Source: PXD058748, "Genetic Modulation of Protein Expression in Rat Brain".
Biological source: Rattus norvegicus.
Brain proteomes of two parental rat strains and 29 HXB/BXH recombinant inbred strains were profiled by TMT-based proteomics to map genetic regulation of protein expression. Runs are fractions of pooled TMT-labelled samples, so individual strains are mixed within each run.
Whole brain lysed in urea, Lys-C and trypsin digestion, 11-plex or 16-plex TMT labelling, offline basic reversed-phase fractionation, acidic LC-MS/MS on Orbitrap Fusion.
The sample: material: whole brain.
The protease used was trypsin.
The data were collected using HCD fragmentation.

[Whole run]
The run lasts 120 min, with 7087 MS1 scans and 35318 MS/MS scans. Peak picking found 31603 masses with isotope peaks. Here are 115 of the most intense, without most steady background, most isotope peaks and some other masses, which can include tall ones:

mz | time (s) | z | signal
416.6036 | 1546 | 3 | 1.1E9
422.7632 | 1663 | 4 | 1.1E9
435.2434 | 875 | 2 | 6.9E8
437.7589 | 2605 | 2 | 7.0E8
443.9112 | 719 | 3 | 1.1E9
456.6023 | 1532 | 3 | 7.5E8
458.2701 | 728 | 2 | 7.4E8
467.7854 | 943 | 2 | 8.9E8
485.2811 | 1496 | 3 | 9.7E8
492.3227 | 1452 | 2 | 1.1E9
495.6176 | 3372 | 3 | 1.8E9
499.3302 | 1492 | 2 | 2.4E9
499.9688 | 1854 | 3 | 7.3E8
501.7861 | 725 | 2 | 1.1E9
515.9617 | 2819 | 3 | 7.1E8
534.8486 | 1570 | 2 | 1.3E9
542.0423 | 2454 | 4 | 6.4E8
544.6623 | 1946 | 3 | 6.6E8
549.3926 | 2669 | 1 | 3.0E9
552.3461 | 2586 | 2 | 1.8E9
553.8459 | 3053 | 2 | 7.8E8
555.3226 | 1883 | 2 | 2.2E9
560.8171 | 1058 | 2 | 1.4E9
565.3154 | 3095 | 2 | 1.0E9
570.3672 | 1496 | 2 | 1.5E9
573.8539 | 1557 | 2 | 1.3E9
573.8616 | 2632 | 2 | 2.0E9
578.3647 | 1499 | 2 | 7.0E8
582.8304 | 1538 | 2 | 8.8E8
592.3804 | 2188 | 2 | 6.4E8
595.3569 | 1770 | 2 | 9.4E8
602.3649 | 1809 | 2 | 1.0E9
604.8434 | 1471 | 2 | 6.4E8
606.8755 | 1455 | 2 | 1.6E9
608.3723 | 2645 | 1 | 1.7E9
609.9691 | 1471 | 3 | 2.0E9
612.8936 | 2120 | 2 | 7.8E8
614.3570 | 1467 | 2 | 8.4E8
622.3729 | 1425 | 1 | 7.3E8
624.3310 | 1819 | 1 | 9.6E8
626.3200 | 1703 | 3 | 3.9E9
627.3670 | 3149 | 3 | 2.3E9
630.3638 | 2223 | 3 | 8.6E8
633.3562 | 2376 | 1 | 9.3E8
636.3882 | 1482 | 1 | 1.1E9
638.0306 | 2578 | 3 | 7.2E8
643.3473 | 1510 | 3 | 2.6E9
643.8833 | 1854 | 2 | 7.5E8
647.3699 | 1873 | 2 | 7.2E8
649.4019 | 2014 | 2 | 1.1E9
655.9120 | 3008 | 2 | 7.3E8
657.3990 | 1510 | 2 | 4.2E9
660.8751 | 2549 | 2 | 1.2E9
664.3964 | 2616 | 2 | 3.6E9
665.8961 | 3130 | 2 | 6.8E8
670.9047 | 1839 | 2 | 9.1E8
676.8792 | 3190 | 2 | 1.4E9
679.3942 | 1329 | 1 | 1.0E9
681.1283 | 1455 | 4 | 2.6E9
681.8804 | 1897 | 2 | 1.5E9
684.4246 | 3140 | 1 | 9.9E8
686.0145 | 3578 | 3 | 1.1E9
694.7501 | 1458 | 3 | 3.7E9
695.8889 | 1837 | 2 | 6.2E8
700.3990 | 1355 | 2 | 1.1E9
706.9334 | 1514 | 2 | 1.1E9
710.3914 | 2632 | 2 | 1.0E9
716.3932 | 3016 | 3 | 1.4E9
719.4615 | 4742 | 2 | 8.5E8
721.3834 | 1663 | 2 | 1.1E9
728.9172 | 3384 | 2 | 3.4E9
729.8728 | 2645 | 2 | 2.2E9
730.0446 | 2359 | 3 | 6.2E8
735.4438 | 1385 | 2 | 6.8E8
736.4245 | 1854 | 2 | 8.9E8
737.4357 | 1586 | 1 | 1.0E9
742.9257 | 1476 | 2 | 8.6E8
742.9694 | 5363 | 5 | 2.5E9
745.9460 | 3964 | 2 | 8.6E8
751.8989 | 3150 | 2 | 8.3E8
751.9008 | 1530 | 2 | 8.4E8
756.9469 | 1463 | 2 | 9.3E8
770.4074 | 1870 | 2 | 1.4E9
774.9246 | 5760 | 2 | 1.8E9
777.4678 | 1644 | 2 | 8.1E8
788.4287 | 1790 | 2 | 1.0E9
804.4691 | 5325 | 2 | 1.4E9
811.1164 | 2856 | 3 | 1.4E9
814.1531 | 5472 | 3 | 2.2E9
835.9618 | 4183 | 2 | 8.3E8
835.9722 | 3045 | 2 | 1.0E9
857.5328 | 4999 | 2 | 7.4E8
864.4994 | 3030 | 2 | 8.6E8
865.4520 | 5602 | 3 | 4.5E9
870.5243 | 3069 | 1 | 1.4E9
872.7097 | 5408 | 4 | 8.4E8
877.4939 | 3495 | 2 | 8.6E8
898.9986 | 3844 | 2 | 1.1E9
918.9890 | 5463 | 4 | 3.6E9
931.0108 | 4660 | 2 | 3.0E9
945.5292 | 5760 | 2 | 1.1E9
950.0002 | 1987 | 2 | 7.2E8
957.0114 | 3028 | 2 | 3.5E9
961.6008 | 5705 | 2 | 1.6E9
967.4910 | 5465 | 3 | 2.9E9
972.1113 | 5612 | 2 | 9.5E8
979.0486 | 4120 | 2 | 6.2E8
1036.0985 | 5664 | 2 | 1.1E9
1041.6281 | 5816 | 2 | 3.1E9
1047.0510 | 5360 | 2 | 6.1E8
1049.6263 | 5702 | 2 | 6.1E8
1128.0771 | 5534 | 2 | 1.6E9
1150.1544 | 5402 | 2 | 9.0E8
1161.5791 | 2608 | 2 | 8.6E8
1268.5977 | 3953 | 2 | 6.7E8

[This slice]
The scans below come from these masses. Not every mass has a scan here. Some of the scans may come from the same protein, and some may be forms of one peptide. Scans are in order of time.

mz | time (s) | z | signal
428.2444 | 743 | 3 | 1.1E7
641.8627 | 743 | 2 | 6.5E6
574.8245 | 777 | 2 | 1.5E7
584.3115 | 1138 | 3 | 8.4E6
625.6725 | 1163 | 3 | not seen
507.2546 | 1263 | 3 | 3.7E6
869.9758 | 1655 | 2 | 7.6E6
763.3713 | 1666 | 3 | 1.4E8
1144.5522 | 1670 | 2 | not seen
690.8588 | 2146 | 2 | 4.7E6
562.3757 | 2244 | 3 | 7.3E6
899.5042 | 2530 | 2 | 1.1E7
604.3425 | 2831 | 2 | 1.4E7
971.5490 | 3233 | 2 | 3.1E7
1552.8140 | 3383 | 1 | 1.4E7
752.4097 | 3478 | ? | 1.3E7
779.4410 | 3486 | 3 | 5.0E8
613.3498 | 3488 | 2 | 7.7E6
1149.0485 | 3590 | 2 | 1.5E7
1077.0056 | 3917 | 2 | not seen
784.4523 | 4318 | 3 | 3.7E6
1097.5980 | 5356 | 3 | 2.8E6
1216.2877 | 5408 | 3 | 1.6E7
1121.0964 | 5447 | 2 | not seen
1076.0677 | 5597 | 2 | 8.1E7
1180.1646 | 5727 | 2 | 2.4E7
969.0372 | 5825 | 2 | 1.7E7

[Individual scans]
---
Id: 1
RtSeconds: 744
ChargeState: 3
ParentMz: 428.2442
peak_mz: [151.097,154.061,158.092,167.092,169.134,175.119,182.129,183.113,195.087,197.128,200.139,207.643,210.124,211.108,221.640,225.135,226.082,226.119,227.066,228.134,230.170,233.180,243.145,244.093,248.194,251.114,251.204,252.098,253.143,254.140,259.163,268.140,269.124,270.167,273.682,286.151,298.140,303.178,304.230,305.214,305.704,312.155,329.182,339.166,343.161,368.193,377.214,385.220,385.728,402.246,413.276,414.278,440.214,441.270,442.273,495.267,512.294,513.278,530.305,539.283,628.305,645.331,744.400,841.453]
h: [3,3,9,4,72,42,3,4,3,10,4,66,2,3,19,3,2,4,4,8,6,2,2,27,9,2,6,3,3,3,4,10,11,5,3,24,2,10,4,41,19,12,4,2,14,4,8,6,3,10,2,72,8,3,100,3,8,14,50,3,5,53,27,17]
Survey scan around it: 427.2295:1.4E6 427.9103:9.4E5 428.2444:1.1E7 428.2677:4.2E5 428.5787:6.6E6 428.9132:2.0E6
Call: [TMTpro]-HPVDQVQR (0.99)
Source protein: Haptoglobin (Hp, P06866)
Labelled peaks: [(175.119, "y1"), (303.178, "y2"), (402.246, "y3"), (530.305, "y4"), (645.331, "y5"), (744.400, "y6"), (841.453, "y7"), (442.273, "b1"), (221.640, "b1++"), (270.167, "b2++"), (377.214, "b4++"), (158.092, "y1-NH3"), (286.151, "y2-NH3"), (385.220, "y3-NH3"), (512.294, "y4-H2O"), (513.278, "y4-NH3"), (628.305, "y5-NH3"), (414.278, "a1"), (169.134, "int(PV-CO)"), (197.128, "int(PV)"), (200.139, "int(QV-CO)"), (228.134, "int(QV)"), (244.093, "int(DQ)"), (312.155, "int(PVD)"), (343.161, "int(VDQ)"), (440.214, "int(PVDQ)"), (539.283, "int(PVDQV)"), (305.214, "cleaved tag")]

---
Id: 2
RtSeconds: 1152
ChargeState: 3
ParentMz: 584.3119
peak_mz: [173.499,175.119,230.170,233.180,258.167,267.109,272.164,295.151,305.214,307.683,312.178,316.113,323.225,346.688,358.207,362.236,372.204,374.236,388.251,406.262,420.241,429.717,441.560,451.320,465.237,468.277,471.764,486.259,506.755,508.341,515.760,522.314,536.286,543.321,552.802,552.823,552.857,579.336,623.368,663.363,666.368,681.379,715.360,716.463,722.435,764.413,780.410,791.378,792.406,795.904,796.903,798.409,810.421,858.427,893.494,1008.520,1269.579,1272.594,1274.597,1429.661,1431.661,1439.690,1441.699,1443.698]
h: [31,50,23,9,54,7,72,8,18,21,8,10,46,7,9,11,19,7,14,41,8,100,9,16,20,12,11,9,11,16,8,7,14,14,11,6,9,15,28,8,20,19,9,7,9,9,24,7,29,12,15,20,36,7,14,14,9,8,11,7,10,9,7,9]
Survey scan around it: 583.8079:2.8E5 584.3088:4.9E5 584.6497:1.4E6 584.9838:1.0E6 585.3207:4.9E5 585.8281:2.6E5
Call: [TMTpro]-THAEDLNSGPLHR (0.99)
Source protein: Tyrosine-protein kinase Fer (Fer, P09760)
Labelled peaks: [(175.119, "y1"), (312.178, "y2"), (522.314, "y4"), (579.336, "y5"), (666.368, "y6"), (780.410, "y7"), (893.494, "y8"), (1008.520, "y9"), (406.262, "b1"), (543.321, "b2"), (272.164, "b2++"), (307.683, "b3++"), (372.204, "b4++"), (858.427, "b5"), (429.717, "b5++"), (486.259, "b6++"), (295.151, "y2-NH3"), (316.113, "int(AED)"), (305.214, "cleaved tag")]

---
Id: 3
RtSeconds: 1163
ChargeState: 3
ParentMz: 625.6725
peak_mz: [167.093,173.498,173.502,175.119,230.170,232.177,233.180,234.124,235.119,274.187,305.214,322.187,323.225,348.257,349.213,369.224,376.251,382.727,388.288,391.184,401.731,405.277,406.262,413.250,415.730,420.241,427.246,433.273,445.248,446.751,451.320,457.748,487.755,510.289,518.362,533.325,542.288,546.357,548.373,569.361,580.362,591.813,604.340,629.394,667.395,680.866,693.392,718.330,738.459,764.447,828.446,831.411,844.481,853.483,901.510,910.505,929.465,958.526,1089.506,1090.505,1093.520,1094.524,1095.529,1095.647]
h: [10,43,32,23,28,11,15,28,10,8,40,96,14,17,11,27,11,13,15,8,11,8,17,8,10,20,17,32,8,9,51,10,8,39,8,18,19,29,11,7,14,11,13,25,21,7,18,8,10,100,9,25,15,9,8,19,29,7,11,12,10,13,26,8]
Call: [TMTpro]-QLM[Oxidation]HSGHPSEK[TMTpro] (0.99)
Source protein: Spectrin beta chain (Sptbn1, A6JQC5)
Labelled peaks: [(451.320, "y1"), (580.362, "y2"), (667.395, "y3"), (764.447, "y4"), (382.727, "y4++"), (901.510, "y5"), (958.526, "y6"), (591.813, "y8++"), (433.273, "b1"), (546.357, "b2"), (693.392, "b3"), (415.730, "b4++"), (487.755, "b6++"), (629.394, "b3-CH4SO"), (853.483, "b5-CH4SO"), (910.505, "b6-CH4SO"), (405.277, "a1"), (518.362, "a2"), (604.340, "p-CH4SO+++"), (305.214, "cleaved tag")]

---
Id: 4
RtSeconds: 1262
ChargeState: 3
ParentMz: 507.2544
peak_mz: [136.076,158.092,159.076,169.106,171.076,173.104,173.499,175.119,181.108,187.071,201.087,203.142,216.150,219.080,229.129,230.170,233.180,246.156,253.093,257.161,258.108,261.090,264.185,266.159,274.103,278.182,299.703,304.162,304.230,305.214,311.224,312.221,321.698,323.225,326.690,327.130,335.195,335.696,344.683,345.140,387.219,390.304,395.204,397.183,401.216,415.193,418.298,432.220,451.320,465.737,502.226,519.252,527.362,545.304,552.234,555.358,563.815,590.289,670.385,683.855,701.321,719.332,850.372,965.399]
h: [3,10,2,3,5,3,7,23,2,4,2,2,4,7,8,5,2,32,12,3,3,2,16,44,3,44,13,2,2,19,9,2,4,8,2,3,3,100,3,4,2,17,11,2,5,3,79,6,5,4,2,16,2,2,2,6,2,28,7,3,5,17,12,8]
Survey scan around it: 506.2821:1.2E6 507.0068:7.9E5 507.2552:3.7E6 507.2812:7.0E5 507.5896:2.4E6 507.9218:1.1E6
Call: [TMTpro]-LHDMEASGEAR (0.99)
Source protein: non-specific serine/threonine protein kinase (Wnk2, A0A0G2KAS8)
Labelled peaks: [(175.119, "y1"), (246.156, "y2"), (432.220, "y4"), (519.252, "y5"), (590.289, "y6"), (719.332, "y7"), (850.372, "y8"), (965.399, "y9"), (418.298, "b1"), (555.358, "b2"), (278.182, "b2++"), (670.385, "b3"), (335.696, "b3++"), (401.216, "b4++"), (465.737, "b5++"), (158.092, "y1-NH3"), (229.129, "y2-NH3"), (415.193, "y4-NH3"), (502.226, "y5-NH3"), (701.321, "y7-H2O"), (326.690, "b3-H2O++"), (390.304, "a1"), (527.362, "a2"), (159.076, "int(AS)"), (187.071, "int(GE)"), (201.087, "int(EA)"), (253.093, "int(HD)"), (258.108, "int(GEA)"), (261.090, "int(ME)"), (274.103, "int(SGE)"), (345.140, "int(EASG)"), (305.214, "cleaved tag")]

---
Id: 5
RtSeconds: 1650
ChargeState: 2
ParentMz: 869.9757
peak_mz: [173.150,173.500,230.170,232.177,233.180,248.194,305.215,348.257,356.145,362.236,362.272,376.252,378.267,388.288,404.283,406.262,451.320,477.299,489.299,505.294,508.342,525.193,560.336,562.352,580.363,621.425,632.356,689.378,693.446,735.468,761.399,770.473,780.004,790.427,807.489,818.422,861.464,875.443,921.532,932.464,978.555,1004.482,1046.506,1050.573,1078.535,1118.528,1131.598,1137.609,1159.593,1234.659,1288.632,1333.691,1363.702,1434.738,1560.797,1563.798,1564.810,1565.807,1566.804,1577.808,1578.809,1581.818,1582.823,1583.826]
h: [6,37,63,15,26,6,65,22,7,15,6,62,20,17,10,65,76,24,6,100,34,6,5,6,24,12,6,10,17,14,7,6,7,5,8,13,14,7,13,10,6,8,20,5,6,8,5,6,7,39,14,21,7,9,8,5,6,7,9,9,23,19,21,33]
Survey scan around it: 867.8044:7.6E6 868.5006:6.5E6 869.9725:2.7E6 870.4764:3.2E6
Call: [TMTpro]-AEPSENNLEK[TMTpro] (0.99)
Source protein: Aquaporin-9 (Aqp9, P56627)
Labelled peaks: [(451.320, "y1"), (580.363, "y2"), (693.446, "y3"), (807.489, "y4"), (921.532, "y5"), (1050.573, "y6"), (1137.609, "y7"), (1234.659, "y8"), (1363.702, "y9"), (376.252, "b1"), (505.294, "b2"), (689.378, "b4"), (818.422, "b5"), (932.464, "b6"), (1046.506, "b7"), (1159.593, "b8"), (1288.632, "b9"), (562.352, "y2-H2O"), (348.257, "a1"), (477.299, "a2"), (790.427, "a5"), (1131.598, "a8"), (861.464, "p-NH3++"), (305.215, "cleaved tag")]

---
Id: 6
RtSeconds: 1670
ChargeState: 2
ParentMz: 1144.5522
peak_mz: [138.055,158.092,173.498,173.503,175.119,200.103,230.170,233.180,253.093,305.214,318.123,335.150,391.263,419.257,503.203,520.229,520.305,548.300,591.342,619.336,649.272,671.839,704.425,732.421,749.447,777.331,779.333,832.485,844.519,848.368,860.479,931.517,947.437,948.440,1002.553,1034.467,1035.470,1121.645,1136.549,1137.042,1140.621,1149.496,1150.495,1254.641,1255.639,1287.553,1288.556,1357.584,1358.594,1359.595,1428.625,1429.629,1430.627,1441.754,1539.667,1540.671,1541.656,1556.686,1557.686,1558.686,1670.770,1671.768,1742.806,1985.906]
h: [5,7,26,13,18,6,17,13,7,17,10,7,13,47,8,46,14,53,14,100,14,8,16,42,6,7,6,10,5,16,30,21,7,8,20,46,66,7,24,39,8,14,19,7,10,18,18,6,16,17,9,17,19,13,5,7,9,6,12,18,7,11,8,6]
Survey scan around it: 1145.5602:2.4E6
Call: [TMTpro]-NEAIQAAHDSVAQEGQC[Carbamidomethyl]R (0.99)
Source protein: Ubiquitin carboxyl-terminal hydrolase isozyme L1 (Uchl1, Q00981)
Labelled peaks: [(175.119, "y1"), (335.150, "y2"), (520.229, "y4"), (649.272, "y5"), (777.331, "y6"), (848.368, "y7"), (947.437, "y8"), (1034.467, "y9"), (1149.496, "y10"), (1357.584, "y12"), (1428.625, "y13"), (1556.686, "y14"), (419.257, "b1"), (548.300, "b2"), (619.336, "b3"), (732.421, "b4"), (860.479, "b5"), (931.517, "b6"), (1002.553, "b7"), (1254.641, "b9"), (158.092, "y1-NH3"), (318.123, "y2-NH3"), (503.203, "y4-NH3"), (1539.667, "y14-NH3"), (391.263, "a1"), (520.305, "a2"), (591.342, "a3"), (704.425, "a4"), (832.485, "a5"), (200.103, "int(QA)"), (253.093, "int(HD)"), (305.214, "cleaved tag"), (948.440, "y8 iso1"), (1150.495, "y10 iso1"), (1255.639, "b9 iso1"), (1540.671, "y14-NH3 iso1")]

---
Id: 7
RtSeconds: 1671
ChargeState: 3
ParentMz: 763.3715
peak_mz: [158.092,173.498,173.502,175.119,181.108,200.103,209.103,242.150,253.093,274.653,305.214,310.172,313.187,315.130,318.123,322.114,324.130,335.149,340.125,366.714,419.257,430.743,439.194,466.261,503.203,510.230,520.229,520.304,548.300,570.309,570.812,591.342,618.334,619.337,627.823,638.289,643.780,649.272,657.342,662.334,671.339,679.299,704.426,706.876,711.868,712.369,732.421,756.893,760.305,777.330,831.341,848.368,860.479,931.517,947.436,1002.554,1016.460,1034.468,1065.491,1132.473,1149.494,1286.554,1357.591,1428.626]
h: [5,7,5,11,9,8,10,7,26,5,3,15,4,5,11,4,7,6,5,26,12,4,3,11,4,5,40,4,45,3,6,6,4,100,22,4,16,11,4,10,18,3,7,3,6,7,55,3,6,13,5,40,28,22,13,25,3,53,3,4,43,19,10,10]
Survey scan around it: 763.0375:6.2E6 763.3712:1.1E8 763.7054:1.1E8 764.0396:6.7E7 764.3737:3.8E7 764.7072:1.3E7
Same neutral mass as scan 6, at another charge and at about the same time. The peaks in common include that scan's y5, y6, y7, y8, y9, y10, y12 and y13.
Call: [TMTpro]-NEAIQAAHDSVAQEGQC[Carbamidomethyl]R (0.99)
Source protein: Ubiquitin carboxyl-terminal hydrolase isozyme L1 (Uchl1, Q00981)
Labelled peaks: [(175.119, "y1"), (335.149, "y2"), (520.229, "y4"), (649.272, "y5"), (777.330, "y6"), (848.368, "y7"), (947.436, "y8"), (1034.468, "y9"), (1149.494, "y10"), (1286.554, "y11"), (643.780, "y11++"), (1357.591, "y12"), (679.299, "y12++"), (1428.626, "y13"), (419.257, "b1"), (548.300, "b2"), (619.337, "b3"), (732.421, "b4"), (860.479, "b5"), (931.517, "b6"), (1002.554, "b7"), (570.309, "b8++"), (627.823, "b9++"), (671.339, "b10++"), (158.092, "y1-NH3"), (318.123, "y2-NH3"), (503.203, "y4-NH3"), (760.305, "y6-NH3"), (831.341, "y7-NH3"), (1016.460, "y9-H2O"), (1132.473, "y10-NH3"), (662.334, "b10-H2O++"), (711.868, "b11-H2O++"), (520.304, "a2"), (591.342, "a3"), (704.426, "a4"), (181.108, "int(AH-CO)"), (200.103, "int(QA)"), (209.103, "int(AH)"), (242.150, "int(IQ)"), (253.093, "int(HD)"), (313.187, "int(AIQ)"), (315.130, "int(QEG)"), (322.114, "int(HDS-H2O)"), (324.130, "int(AHD)"), (340.125, "int(HDS)"), (439.194, "int(HDSV)"), (305.214, "cleaved tag"), (712.369, "b11-H2O++ iso1")]

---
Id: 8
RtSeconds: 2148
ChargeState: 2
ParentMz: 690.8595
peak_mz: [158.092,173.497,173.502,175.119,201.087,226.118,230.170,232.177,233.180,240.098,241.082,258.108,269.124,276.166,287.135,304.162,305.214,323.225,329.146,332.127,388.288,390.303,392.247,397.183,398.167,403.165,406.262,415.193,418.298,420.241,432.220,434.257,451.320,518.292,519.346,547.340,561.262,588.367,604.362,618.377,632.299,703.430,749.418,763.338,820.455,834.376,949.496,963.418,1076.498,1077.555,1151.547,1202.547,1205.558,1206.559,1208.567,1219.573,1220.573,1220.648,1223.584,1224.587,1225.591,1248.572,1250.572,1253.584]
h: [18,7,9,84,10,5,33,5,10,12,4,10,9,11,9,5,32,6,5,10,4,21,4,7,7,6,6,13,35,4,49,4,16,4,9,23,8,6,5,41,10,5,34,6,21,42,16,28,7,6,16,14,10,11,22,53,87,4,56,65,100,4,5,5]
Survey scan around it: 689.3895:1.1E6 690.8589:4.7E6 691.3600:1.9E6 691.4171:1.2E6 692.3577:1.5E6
Call: [TMTpro]-IEAMAEQER (0.99)
Source protein: Nuclear pore complex protein Nup133 (Nup133, D3Z8B2)
Labelled peaks: [(175.119, "y1"), (304.162, "y2"), (432.220, "y3"), (561.262, "y4"), (632.299, "y5"), (763.338, "y6"), (834.376, "y7"), (963.418, "y8"), (418.298, "b1"), (547.340, "b2"), (618.377, "b3"), (749.418, "b4"), (820.455, "b5"), (949.496, "b6"), (1077.555, "b7"), (158.092, "y1-NH3"), (287.135, "y2-NH3"), (415.193, "y3-NH3"), (390.303, "a1"), (519.346, "a2"), (329.146, "int(AEQ)"), (332.127, "int(EAM)"), (403.165, "int(EAMA)"), (305.214, "cleaved tag")]

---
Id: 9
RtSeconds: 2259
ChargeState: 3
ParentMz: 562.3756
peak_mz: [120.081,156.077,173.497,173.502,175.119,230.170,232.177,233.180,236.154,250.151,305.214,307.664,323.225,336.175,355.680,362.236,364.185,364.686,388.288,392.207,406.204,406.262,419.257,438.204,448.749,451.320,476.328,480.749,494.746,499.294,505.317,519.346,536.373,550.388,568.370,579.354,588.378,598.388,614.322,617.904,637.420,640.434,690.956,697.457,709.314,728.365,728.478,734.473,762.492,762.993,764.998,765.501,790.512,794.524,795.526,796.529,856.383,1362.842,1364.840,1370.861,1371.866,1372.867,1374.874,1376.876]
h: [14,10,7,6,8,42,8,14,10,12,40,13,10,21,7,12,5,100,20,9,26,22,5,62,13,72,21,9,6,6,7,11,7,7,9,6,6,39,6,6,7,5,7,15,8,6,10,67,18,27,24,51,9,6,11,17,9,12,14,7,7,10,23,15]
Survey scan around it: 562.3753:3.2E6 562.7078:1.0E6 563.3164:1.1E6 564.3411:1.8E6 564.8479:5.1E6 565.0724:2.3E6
Call: [TMTpro]-TLK[TMTpro]PSVK[TMTpro] (0.98)
Source protein: Serine racemase (Srr, Q76EQ0)
Labelled peaks: [(451.320, "y1"), (550.388, "y2"), (637.420, "y3"), (734.473, "y4"), (640.434, "y6++"), (406.262, "b1"), (519.346, "b2"), (476.328, "b3++"), (568.370, "b5++"), (617.904, "b6++"), (305.214, "cleaved tag")]

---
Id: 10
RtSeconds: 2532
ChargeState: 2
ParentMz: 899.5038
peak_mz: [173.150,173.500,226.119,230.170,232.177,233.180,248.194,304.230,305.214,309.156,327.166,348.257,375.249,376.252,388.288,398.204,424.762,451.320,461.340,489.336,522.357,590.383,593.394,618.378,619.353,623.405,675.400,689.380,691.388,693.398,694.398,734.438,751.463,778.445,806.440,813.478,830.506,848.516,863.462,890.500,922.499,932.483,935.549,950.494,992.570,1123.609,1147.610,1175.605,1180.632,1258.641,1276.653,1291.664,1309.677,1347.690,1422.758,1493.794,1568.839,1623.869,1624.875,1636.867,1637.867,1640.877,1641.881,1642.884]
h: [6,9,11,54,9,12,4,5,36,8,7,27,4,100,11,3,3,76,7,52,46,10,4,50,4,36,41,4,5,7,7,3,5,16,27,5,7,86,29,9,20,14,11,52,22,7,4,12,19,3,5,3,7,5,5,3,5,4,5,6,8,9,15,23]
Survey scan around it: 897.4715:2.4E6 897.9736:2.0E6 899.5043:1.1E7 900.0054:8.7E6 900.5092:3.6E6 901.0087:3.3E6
Call: [TMTpro]-ALEGMGSPQTAK[TMTpro] (0.99)
Source protein: Clustered mitochondria protein homolog (Cluh, A0A0U1RRV5)
Labelled peaks: [(451.320, "y1"), (522.357, "y2"), (623.405, "y3"), (751.463, "y4"), (848.516, "y5"), (935.549, "y6"), (992.570, "y7"), (1123.609, "y8"), (1180.632, "y9"), (1309.677, "y10"), (1422.758, "y11"), (376.252, "b1"), (489.336, "b2"), (618.378, "b3"), (675.400, "b4"), (806.440, "b5"), (863.462, "b6"), (950.494, "b7"), (1175.605, "b9"), (1276.653, "b10"), (1347.690, "b11"), (734.438, "y4-NH3"), (830.506, "y5-H2O"), (1291.664, "y10-H2O"), (932.483, "b7-H2O"), (1258.641, "b10-H2O"), (348.257, "a1"), (461.340, "a2"), (590.383, "a3"), (778.445, "a5"), (922.499, "a7"), (1147.610, "a9"), (890.500, "p-H2O++"), (226.119, "int(PQ)"), (309.156, "int(PQT-H2O)"), (327.166, "int(PQT)"), (398.204, "int(PQTA)"), (305.214, "cleaved tag")]

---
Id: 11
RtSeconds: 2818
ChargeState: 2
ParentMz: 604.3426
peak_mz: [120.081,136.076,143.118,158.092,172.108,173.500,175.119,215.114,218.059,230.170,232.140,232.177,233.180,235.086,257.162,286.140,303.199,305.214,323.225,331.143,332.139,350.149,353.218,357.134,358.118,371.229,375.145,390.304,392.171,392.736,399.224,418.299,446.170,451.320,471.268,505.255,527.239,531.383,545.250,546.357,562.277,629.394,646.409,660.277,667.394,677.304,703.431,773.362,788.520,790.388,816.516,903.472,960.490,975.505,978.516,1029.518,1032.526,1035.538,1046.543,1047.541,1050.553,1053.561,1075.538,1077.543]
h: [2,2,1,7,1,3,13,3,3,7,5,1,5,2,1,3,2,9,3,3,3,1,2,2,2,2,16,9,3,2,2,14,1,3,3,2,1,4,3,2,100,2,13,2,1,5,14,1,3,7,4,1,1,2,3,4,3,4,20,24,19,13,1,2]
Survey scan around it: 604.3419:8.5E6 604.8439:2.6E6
Call: [TMTpro]-IIDGIC[Carbamidomethyl]GR (0.99)
Source protein: COMM domain containing 8 (Commd8, B0K015)
Labelled peaks: [(175.119, "y1"), (232.140, "y2"), (392.171, "y3"), (505.255, "y4"), (562.277, "y5"), (677.304, "y6"), (790.388, "y7"), (418.299, "b1"), (531.383, "b2"), (646.409, "b3"), (703.431, "b4"), (816.516, "b5"), (158.092, "y1-NH3"), (215.114, "y2-NH3"), (375.145, "y3-NH3"), (545.250, "y5-NH3"), (660.277, "y6-NH3"), (773.362, "y7-NH3"), (390.304, "a1"), (788.520, "a5"), (218.059, "int(C[Carbamidomethyl]G)"), (286.140, "int(IDG)"), (331.143, "int(GIC[Carbamidomethyl])"), (399.224, "int(IDGI)"), (446.170, "int(DGIC[Carbamidomethyl])"), (305.214, "cleaved tag")]

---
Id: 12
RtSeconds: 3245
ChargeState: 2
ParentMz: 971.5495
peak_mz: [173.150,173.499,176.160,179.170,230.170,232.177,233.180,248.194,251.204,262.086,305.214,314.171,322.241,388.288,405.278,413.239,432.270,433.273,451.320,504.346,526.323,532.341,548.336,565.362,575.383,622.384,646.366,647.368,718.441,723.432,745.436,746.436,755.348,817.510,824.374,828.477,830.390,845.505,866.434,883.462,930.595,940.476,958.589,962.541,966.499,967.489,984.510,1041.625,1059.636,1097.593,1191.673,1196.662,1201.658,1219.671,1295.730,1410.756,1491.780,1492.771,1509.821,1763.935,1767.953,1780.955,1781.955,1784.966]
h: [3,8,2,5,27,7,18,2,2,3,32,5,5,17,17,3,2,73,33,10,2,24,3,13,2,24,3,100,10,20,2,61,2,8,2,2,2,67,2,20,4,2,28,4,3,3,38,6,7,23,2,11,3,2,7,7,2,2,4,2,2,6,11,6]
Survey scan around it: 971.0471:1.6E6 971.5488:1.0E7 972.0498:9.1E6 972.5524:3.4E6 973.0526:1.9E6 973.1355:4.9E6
Call: [TMTpro]-QVDVVITC[Carbamidomethyl]TGNK[TMTpro] (0.99)
Source protein: S-adenosylhomocysteine hydrolase-like protein 1 (Ahcyl1, B5DFN2)
Labelled peaks: [(451.320, "y1"), (565.362, "y2"), (622.384, "y3"), (723.432, "y4"), (883.462, "y5"), (984.510, "y6"), (1097.593, "y7"), (1196.662, "y8"), (1295.730, "y9"), (1410.756, "y10"), (1509.821, "y11"), (433.273, "b1"), (532.341, "b2"), (647.368, "b3"), (746.436, "b4"), (845.505, "b5"), (958.589, "b6"), (1059.636, "b7"), (1219.671, "b8"), (1491.780, "b11"), (548.336, "y2-NH3"), (866.434, "y5-NH3"), (966.499, "y6-H2O"), (967.489, "y6-NH3"), (828.477, "b5-NH3"), (1041.625, "b7-H2O"), (1201.658, "b8-H2O"), (405.278, "a1"), (504.346, "a2"), (718.441, "a4"), (817.510, "a5"), (930.595, "a6"), (1191.673, "a8"), (962.541, "p-H2O++"), (262.086, "int(TC[Carbamidomethyl])"), (314.171, "int(VDV)"), (413.239, "int(VDVV)"), (305.214, "cleaved tag"), (1492.771, "b11 iso1")]

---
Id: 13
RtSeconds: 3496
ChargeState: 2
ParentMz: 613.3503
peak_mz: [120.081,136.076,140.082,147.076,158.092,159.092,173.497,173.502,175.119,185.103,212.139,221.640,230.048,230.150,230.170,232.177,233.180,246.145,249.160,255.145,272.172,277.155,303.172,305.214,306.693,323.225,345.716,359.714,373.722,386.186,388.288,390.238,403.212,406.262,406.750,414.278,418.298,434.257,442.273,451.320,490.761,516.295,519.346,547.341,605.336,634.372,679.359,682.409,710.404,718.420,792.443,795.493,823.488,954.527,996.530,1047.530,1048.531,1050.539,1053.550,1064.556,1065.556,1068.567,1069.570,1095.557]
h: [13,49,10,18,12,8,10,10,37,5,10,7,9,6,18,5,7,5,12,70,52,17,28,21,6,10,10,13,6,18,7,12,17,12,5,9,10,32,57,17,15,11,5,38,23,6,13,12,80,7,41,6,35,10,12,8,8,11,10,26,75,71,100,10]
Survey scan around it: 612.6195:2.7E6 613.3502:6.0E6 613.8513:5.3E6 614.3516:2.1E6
Call: [TMTpro]-ELYIMPR (0.99)
Source protein: Surfeit locus protein 1 (Surf4, A0A8L2UMZ7)
Labelled peaks: [(175.119, "y1"), (272.172, "y2"), (403.212, "y3"), (516.295, "y4"), (679.359, "y5"), (792.443, "y6"), (434.257, "b1"), (547.341, "b2"), (710.404, "b3"), (823.488, "b4"), (954.527, "b5"), (158.092, "y1-NH3"), (255.145, "y2-NH3"), (386.186, "y3-NH3"), (406.262, "a1"), (519.346, "a2"), (682.409, "a3"), (795.493, "a4"), (249.160, "int(LY-CO)"), (277.155, "int(LY)"), (390.238, "int(LYI)"), (136.076, "Imm-Y"), (305.214, "cleaved tag")]

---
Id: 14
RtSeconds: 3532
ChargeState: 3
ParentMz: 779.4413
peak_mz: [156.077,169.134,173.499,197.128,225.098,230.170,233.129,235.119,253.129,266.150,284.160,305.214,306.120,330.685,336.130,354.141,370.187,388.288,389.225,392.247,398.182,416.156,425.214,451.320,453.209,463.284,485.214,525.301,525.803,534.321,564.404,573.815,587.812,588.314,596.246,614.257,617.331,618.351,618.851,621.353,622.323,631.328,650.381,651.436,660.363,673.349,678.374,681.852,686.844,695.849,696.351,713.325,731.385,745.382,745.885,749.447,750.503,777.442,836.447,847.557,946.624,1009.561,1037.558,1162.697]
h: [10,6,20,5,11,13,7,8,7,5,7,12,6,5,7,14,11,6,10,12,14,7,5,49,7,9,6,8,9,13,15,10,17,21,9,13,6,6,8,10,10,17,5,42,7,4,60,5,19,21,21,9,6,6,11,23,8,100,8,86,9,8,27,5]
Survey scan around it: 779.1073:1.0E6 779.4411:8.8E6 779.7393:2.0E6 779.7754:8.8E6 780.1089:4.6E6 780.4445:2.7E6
Call: [TMTpro]-SAASGVPYHSEVPVSLK[TMTpro] (0.99)
Source protein: Spectrin beta chain (Sptbn1, A6JQC5)
Labelled peaks: [(451.320, "y1"), (564.404, "y2"), (651.436, "y3"), (750.503, "y4"), (847.557, "y5"), (946.624, "y6"), (1162.697, "y8"), (650.381, "y9++"), (392.247, "b1"), (463.284, "b2"), (534.321, "b3"), (621.353, "b4"), (678.374, "b5"), (777.442, "b6"), (1037.558, "b8"), (587.812, "b9++"), (631.328, "b10++"), (695.849, "b11++"), (745.382, "b12++"), (660.363, "b5-H2O"), (622.323, "b10-H2O++"), (686.844, "b11-H2O++"), (749.447, "a6"), (1009.561, "a8"), (169.134, "int(VP-CO)"), (197.128, "int(VP)"), (225.098, "int(HS)"), (266.150, "int(PVS-H2O)"), (284.160, "int(PVS)"), (336.130, "int(HSE-H2O)"), (354.141, "int(HSE)"), (398.182, "int(PYH)"), (453.209, "int(HSEV)"), (485.214, "int(PYHS)"), (614.257, "int(PYHSE)"), (713.325, "int(PYHSEV)"), (305.214, "cleaved tag"), (588.314, "b9++ iso1"), (696.351, "b11++ iso1")]

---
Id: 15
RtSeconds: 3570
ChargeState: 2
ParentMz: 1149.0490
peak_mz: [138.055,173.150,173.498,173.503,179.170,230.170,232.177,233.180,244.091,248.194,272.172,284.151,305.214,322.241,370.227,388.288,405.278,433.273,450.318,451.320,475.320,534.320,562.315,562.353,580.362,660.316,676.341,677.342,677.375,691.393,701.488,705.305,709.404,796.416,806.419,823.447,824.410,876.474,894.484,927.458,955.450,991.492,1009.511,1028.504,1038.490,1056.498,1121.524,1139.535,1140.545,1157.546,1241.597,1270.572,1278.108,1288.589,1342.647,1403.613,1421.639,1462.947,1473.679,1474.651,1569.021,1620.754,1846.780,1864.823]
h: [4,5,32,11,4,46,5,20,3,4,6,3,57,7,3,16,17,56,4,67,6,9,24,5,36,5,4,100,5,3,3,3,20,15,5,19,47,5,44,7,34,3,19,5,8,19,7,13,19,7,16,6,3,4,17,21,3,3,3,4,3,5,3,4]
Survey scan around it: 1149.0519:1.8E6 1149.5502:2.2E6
Call: [TMTpro]-QEDFMTTMDANEEK[TMTpro] (0.99)
Source protein: Spectrin beta chain (Sptbn1, A6JQC5)
Labelled peaks: [(451.320, "y1"), (580.362, "y2"), (709.404, "y3"), (823.447, "y4"), (894.484, "y5"), (1009.511, "y6"), (1140.545, "y7"), (1241.597, "y8"), (1342.647, "y9"), (1473.679, "y10"), (1620.754, "y11"), (1864.823, "y13"), (433.273, "b1"), (562.315, "b2"), (677.342, "b3"), (824.410, "b4"), (955.450, "b5"), (1056.498, "b6"), (1157.546, "b7"), (1288.589, "b8"), (1403.613, "b9"), (1474.651, "b10"), (1846.780, "b13"), (562.353, "y2-H2O"), (691.393, "y3-H2O"), (806.419, "y4-NH3"), (876.474, "y5-H2O"), (991.492, "y6-H2O"), (660.316, "b3-NH3"), (1038.490, "b6-H2O"), (1139.535, "b7-H2O"), (1270.572, "b8-H2O"), (405.278, "a1"), (534.320, "a2"), (796.416, "a4"), (927.458, "a5"), (1028.504, "a6"), (244.091, "int(NE)"), (305.214, "cleaved tag")]

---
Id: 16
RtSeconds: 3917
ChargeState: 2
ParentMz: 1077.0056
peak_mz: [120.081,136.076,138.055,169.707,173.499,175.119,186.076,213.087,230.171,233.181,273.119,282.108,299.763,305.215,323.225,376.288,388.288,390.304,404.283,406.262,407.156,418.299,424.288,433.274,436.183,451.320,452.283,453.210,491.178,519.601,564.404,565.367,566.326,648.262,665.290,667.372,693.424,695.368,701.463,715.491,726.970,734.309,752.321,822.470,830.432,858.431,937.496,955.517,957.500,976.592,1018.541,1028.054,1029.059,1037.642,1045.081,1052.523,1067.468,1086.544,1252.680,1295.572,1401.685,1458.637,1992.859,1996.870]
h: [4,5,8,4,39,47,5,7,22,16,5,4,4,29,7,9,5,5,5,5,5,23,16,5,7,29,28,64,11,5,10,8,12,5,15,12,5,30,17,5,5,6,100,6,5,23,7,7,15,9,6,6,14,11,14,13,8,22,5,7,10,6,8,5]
Call: [TMTpro]-FNEYVEVTDSPDYDR (0.99)
Source protein: Phosphatase and actin regulator 2 (Phactr2, P62025)
Labelled peaks: [(175.119, "y1"), (453.210, "y3"), (665.290, "y5"), (752.321, "y6"), (1067.468, "y9"), (1295.572, "y11"), (1458.637, "y12"), (452.283, "b1"), (566.326, "b2"), (695.368, "b3"), (858.431, "b4"), (957.500, "b5"), (1086.544, "b6"), (1401.685, "b9"), (273.119, "y2-NH3"), (436.183, "y3-NH3"), (648.262, "y5-NH3"), (734.309, "y6-H2O"), (424.288, "a1"), (667.372, "a3"), (830.432, "a4"), (213.087, "int(PD)"), (407.156, "int(NEY)"), (491.178, "int(PDYD)"), (120.081, "Imm-F"), (136.076, "Imm-Y"), (305.215, "cleaved tag")]

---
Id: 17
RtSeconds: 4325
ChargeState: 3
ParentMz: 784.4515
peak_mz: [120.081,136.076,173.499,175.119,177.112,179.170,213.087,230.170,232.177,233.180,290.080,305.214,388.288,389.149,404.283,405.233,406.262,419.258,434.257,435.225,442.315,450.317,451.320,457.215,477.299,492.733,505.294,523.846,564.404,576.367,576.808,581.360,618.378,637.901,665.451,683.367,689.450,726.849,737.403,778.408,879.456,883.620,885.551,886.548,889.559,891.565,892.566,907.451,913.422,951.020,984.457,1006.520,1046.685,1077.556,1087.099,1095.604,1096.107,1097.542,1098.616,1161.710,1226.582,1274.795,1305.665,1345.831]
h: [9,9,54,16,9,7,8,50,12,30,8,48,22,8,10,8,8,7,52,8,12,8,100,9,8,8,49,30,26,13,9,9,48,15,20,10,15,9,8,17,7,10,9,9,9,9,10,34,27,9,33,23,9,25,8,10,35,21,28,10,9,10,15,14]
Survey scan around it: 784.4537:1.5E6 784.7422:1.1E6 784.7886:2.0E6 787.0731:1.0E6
Call: [TMTpro]-EAIC[Carbamidomethyl]EVALDYK[TMTpro]K[TMTpro] (0.99)
Source protein: Spectrin beta chain (Sptbn1, A6JQC5)
Labelled peaks: [(451.320, "y1"), (883.620, "y2"), (442.315, "y2++"), (1046.685, "y3"), (523.846, "y3++"), (1161.710, "y4"), (581.360, "y4++"), (1274.795, "y5"), (637.901, "y5++"), (1345.831, "y6"), (434.257, "b1"), (505.294, "b2"), (618.378, "b3"), (778.408, "b4"), (907.451, "b5"), (1006.520, "b6"), (1077.556, "b7"), (1305.665, "b9"), (951.020, "b11++"), (406.262, "a1"), (477.299, "a2"), (879.456, "a5"), (290.080, "int(C[Carbamidomethyl]E)"), (389.149, "int(C[Carbamidomethyl]EV)"), (136.076, "Imm-Y"), (305.214, "cleaved tag")]

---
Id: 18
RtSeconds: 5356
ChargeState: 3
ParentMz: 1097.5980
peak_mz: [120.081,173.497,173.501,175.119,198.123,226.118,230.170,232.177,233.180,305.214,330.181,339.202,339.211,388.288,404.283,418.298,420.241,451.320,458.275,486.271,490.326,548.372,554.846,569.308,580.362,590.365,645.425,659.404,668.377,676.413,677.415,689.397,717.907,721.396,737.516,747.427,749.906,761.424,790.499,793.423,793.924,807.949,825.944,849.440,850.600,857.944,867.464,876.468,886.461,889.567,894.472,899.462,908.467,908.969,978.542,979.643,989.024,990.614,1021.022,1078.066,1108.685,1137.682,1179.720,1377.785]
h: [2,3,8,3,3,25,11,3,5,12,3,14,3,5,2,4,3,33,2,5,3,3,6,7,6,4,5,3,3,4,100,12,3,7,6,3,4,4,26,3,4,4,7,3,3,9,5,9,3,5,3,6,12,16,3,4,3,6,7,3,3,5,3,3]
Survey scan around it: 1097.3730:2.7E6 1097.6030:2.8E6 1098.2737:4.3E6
Call: [TMTpro]-K[TMTpro]IEEAM[Oxidation]DGSETPQLFTVLPEK[TMTpro] (0.90)
Source protein: Splicing factor 3b, subunit 2 (Predicted), isoform CRA_a (Sf3b2, A6HZ38)
Labelled peaks: [(451.320, "y1"), (580.362, "y2"), (677.415, "y3"), (339.211, "y3++"), (790.499, "y4"), (889.567, "y5"), (990.614, "y6"), (1137.682, "y7"), (737.516, "b1"), (850.600, "b2"), (979.643, "b3"), (490.326, "b3++"), (1108.685, "b4"), (554.846, "b4++"), (1179.720, "b5"), (590.365, "b5++"), (721.396, "b7++"), (749.906, "b8++"), (793.423, "b9++"), (857.944, "b10++"), (908.467, "b11++"), (1021.022, "b13++"), (659.404, "y3-H2O"), (1377.785, "b7-CH4SO"), (899.462, "b11-H2O++"), (198.123, "int(PQ-CO)"), (226.118, "int(PQ)"), (339.202, "int(PQL)"), (486.271, "int(PQLF)"), (120.081, "Imm-F"), (305.214, "cleaved tag"), (793.924, "b9++ iso1"), (908.969, "b11++ iso1")]

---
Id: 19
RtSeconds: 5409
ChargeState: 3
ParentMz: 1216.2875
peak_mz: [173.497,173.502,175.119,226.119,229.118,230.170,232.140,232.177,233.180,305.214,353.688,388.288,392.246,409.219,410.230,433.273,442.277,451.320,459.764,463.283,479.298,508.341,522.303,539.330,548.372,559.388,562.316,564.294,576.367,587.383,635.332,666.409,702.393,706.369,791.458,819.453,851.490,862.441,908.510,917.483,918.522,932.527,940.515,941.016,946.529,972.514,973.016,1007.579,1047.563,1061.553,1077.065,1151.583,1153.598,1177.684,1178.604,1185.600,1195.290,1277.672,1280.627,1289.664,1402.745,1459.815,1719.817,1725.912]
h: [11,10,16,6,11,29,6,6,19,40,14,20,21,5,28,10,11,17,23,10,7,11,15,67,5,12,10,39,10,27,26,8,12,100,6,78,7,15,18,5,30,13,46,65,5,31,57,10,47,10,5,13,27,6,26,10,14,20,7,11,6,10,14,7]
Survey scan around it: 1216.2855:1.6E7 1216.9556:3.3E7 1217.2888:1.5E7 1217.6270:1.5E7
Call: [TMTpro]-SGDAAIVEMVPGK[TMTpro]PM[Oxidation]C[Carbamidomethyl]VESFSQYPPLGR (0.99)
Source protein: Elongation factor 1-alpha 2 (Eef1a2, P62632)
Labelled peaks: [(175.119, "y1"), (232.140, "y2"), (442.277, "y4"), (539.330, "y5"), (702.393, "y6"), (917.483, "y8"), (1151.583, "y10"), (1280.627, "y11"), (1185.600, "y18++"), (392.246, "b1"), (564.294, "b3"), (635.332, "b4"), (706.369, "b5"), (819.453, "b6"), (918.522, "b7"), (1047.563, "b8"), (1178.604, "b9"), (1277.672, "b10"), (932.527, "b13++"), (522.303, "y5-NH3"), (1719.817, "y15-CH4SO"), (1153.598, "y18-CH4SO++"), (791.458, "a6"), (229.118, "int(VE)"), (587.383, "int(PGK[TMTpro])"), (305.214, "cleaved tag")]

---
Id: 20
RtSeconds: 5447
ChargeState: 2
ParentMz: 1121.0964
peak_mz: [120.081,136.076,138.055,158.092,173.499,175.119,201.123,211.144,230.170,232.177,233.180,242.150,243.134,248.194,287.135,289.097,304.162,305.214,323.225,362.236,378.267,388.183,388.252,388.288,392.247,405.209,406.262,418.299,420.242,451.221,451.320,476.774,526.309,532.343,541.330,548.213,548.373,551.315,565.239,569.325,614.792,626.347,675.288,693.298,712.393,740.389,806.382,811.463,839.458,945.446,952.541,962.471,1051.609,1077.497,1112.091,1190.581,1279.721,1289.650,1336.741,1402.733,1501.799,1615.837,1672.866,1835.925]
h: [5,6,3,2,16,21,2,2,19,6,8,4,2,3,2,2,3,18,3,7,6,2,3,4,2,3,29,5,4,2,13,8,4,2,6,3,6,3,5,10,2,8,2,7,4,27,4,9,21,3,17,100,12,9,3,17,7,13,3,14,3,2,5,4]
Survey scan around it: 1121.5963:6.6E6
Call: [TMTpro]-TYGNVLVLDGVIQC[Carbamidomethyl]TER (0.99)
Source protein: Spermidine synthase (Srm, M0RCX8)
Labelled peaks: [(175.119, "y1"), (304.162, "y2"), (405.209, "y3"), (565.239, "y4"), (693.298, "y5"), (806.382, "y6"), (962.471, "y8"), (1077.497, "y9"), (1190.581, "y10"), (1289.650, "y11"), (1402.733, "y12"), (1501.799, "y13"), (1615.837, "y14"), (1672.866, "y15"), (1835.925, "y16"), (406.262, "b1"), (569.325, "b2"), (626.347, "b3"), (740.389, "b4"), (839.458, "b5"), (952.541, "b6"), (1051.609, "b7"), (1279.721, "b9"), (1336.741, "b10"), (158.092, "y1-NH3"), (287.135, "y2-NH3"), (388.183, "y3-NH3"), (548.213, "y4-NH3"), (675.288, "y5-H2O"), (945.446, "y8-NH3"), (551.315, "b2-H2O"), (378.267, "a1"), (541.330, "a2"), (712.393, "a4"), (811.463, "a5"), (1112.091, "p-H2O++"), (242.150, "int(IQ)"), (289.097, "int(QC[Carbamidomethyl])"), (136.076, "Imm-Y"), (305.214, "cleaved tag")]

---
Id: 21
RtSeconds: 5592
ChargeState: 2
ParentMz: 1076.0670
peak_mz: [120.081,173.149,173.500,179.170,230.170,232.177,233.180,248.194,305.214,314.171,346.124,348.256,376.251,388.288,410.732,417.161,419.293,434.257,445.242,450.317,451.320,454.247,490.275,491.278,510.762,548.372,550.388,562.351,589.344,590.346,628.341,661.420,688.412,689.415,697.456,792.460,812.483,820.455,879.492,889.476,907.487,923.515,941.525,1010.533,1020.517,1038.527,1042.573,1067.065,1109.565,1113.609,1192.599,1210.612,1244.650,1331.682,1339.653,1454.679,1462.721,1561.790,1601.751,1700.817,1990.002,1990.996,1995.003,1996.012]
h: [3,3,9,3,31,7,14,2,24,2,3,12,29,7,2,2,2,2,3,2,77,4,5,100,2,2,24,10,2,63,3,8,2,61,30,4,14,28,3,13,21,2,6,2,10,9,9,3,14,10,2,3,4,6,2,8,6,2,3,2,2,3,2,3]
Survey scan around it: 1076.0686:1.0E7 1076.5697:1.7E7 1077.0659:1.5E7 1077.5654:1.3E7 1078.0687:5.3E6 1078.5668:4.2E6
Call: [TMTpro]-ADVVMSMATEDFVK[TMTpro] (0.99)
Source protein: Hydroxysteroid dehydrogenase-like protein 2 (Hsdl2, Q4V8F9)
Labelled peaks: [(451.320, "y1"), (550.388, "y2"), (697.456, "y3"), (812.483, "y4"), (941.525, "y5"), (1042.573, "y6"), (1113.609, "y7"), (1244.650, "y8"), (1331.682, "y9"), (1462.721, "y10"), (1561.790, "y11"), (376.251, "b1"), (491.278, "b2"), (590.346, "b3"), (689.415, "b4"), (820.455, "b5"), (907.487, "b6"), (1038.527, "b7"), (1109.565, "b8"), (1210.612, "b9"), (1339.653, "b10"), (1454.679, "b11"), (1601.751, "b12"), (1700.817, "b13"), (923.515, "y5-H2O"), (889.476, "b6-H2O"), (1020.517, "b7-H2O"), (1192.599, "b9-H2O"), (348.256, "a1"), (562.351, "a3"), (661.420, "a4"), (792.460, "a5"), (879.492, "a6"), (1010.533, "a7"), (1067.065, "p-H2O++"), (314.171, "int(DVV)"), (346.124, "int(TED)"), (417.161, "int(ATED)"), (120.081, "Imm-F"), (305.214, "cleaved tag")]

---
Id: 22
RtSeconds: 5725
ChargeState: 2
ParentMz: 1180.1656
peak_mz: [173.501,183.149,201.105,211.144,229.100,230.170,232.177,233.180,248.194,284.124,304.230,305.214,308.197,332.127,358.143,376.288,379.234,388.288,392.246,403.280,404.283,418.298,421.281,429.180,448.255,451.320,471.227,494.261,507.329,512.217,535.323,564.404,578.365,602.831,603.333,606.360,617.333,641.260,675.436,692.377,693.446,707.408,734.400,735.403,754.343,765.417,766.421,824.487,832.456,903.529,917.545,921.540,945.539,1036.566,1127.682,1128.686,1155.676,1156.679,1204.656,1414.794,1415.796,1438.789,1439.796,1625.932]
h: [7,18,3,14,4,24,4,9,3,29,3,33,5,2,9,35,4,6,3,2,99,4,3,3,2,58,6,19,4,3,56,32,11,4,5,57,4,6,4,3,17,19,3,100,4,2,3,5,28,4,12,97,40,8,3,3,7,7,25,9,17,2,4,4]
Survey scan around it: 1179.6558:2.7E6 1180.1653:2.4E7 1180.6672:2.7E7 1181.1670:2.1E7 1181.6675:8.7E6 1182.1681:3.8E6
Call: [TMTpro]-VMAEPIPLPADPMELK[TMTpro] (0.99)
Source protein: Surfeit locus protein 1 (Surf4, A0A8L2UMZ7)
Labelled peaks: [(451.320, "y1"), (564.404, "y2"), (693.446, "y3"), (824.487, "y4"), (921.540, "y5"), (1036.566, "y6"), (1204.656, "y8"), (602.831, "y8++"), (1414.794, "y10"), (404.283, "b1"), (535.323, "b2"), (606.360, "b3"), (735.403, "b4"), (832.456, "b5"), (945.539, "b6"), (1155.676, "b8"), (1438.789, "b11"), (675.436, "y3-H2O"), (903.529, "y5-H2O"), (376.288, "a1"), (507.329, "a2"), (578.365, "a3"), (707.408, "a4"), (917.545, "a6"), (1127.682, "a8"), (183.149, "int(PI-CO)"), (201.105, "int(PM-CO)"), (211.144, "int(PI)"), (229.100, "int(PM)"), (284.124, "int(PAD)"), (308.197, "int(PIP)"), (332.127, "int(MAE)"), (358.143, "int(PME)"), (379.234, "int(PLPA)"), (421.281, "int(PIPL)"), (429.180, "int(MAEP)"), (471.227, "int(PMEL)"), (494.261, "int(PLPAD)"), (512.217, "int(PADPM)"), (641.260, "int(PADPME)"), (305.214, "cleaved tag"), (603.333, "y8++ iso1"), (1128.686, "a8 iso1"), (1156.679, "b8 iso1"), (1439.796, "b11 iso1")]

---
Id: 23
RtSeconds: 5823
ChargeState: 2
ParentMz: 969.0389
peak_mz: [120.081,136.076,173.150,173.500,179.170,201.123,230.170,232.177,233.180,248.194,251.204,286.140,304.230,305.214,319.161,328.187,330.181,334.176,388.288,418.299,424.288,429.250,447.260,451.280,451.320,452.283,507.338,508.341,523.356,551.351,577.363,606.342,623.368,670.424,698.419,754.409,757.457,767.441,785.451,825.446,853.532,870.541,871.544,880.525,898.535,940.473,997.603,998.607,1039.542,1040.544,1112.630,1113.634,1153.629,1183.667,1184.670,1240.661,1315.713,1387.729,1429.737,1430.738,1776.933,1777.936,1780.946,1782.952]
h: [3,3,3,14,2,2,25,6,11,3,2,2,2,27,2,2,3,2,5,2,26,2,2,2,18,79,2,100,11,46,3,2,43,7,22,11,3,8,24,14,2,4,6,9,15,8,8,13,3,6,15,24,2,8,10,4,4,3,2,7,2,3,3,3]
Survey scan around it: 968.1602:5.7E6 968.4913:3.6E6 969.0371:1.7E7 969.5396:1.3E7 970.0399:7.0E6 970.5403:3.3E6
Call: [TMTpro]-TLEHLQSGQMGK[TMTpro] (0.75)
Source protein: Coiled-coil domain containing 163 (Ccdc163, Q4KLX9), if the peptide is right
Labelled peaks: [(451.320, "y1"), (508.341, "y2"), (767.441, "y4"), (1039.542, "y7"), (785.451, "b4"), (898.535, "b5"), (1113.634, "b7"), (1429.737, "b10"), (880.525, "b5-H2O"), (1153.629, "b8-NH3"), (757.457, "a4"), (870.541, "a5"), (305.214, "cleaved tag")]

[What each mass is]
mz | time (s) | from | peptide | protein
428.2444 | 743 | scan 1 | [TMTpro]-HPVDQVQR | Hp
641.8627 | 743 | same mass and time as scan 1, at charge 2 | [TMTpro]-HPVDQVQR | Hp
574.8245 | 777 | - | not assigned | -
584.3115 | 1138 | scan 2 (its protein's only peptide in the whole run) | [TMTpro]-THAEDLNSGPLHR | Fer (rests on one peptide)
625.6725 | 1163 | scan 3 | [TMTpro]-QLM[Oxidation]HSGHPSEK[TMTpro] | Sptbn1
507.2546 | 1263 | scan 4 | [TMTpro]-LHDMEASGEAR | Wnk2
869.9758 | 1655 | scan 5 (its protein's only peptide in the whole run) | [TMTpro]-AEPSENNLEK[TMTpro] | Aqp9 (rests on one peptide)
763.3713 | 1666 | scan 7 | [TMTpro]-NEAIQAAHDSVAQEGQC[Carbamidomethyl]R | Uchl1
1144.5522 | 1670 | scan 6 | [TMTpro]-NEAIQAAHDSVAQEGQC[Carbamidomethyl]R | Uchl1
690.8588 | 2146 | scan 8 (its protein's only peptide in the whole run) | [TMTpro]-IEAMAEQER | Nup133 (rests on one peptide)
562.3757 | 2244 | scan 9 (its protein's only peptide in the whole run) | [TMTpro]-TLK[TMTpro]PSVK[TMTpro] | Srr (rests on one peptide)
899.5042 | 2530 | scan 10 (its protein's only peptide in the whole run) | [TMTpro]-ALEGMGSPQTAK[TMTpro] | Cluh (rests on one peptide)
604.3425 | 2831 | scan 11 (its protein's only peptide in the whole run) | [TMTpro]-IIDGIC[Carbamidomethyl]GR | Commd8 (rests on one peptide)
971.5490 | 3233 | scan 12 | [TMTpro]-QVDVVITC[Carbamidomethyl]TGNK[TMTpro] | Ahcyl1
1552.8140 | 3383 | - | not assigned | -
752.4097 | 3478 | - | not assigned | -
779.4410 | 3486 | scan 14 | [TMTpro]-SAASGVPYHSEVPVSLK[TMTpro] | Sptbn1
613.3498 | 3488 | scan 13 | [TMTpro]-ELYIMPR | Surf4
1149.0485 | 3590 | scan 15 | [TMTpro]-QEDFMTTMDANEEK[TMTpro] | Sptbn1
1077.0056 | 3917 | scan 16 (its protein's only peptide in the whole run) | [TMTpro]-FNEYVEVTDSPDYDR | Phactr2 (rests on one peptide)
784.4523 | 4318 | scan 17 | [TMTpro]-EAIC[Carbamidomethyl]EVALDYK[TMTpro]K[TMTpro] | Sptbn1
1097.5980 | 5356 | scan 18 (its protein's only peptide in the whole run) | [TMTpro]-K[TMTpro]IEEAM[Oxidation]DGSETPQLFTVLPEK[TMTpro] | Sf3b2 (rests on one peptide)
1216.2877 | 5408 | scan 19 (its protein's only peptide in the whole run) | [TMTpro]-SGDAAIVEMVPGK[TMTpro]PM[Oxidation]C[Carbamidomethyl]VESFSQYPPLGR | Eef1a2 (rests on one peptide)
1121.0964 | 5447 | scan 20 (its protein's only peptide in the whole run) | [TMTpro]-TYGNVLVLDGVIQC[Carbamidomethyl]TER | Srm (rests on one peptide)
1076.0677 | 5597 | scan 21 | [TMTpro]-ADVVMSMATEDFVK[TMTpro] | Hsdl2
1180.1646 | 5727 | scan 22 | [TMTpro]-VMAEPIPLPADPMELK[TMTpro] | Surf4
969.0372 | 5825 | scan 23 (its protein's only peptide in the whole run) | [TMTpro]-TLEHLQSGQMGK[TMTpro] (uncertain) | Ccdc163, if the peptide is right (rests on one peptide)

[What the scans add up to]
- Scans 3, 14, 15 and 17: 4 peptides of Spectrin beta chain (Sptbn1, A6JQC5). These scans cover residues 914-924, 1211-1224 and 2241-2269 of its 2363 residues.
- Scans 13 and 22: 2 peptides of Surfeit locus protein 1 (Surf4, A0A8L2UMZ7). These scans cover residues 535-550 and 568-574 of its 741 residues.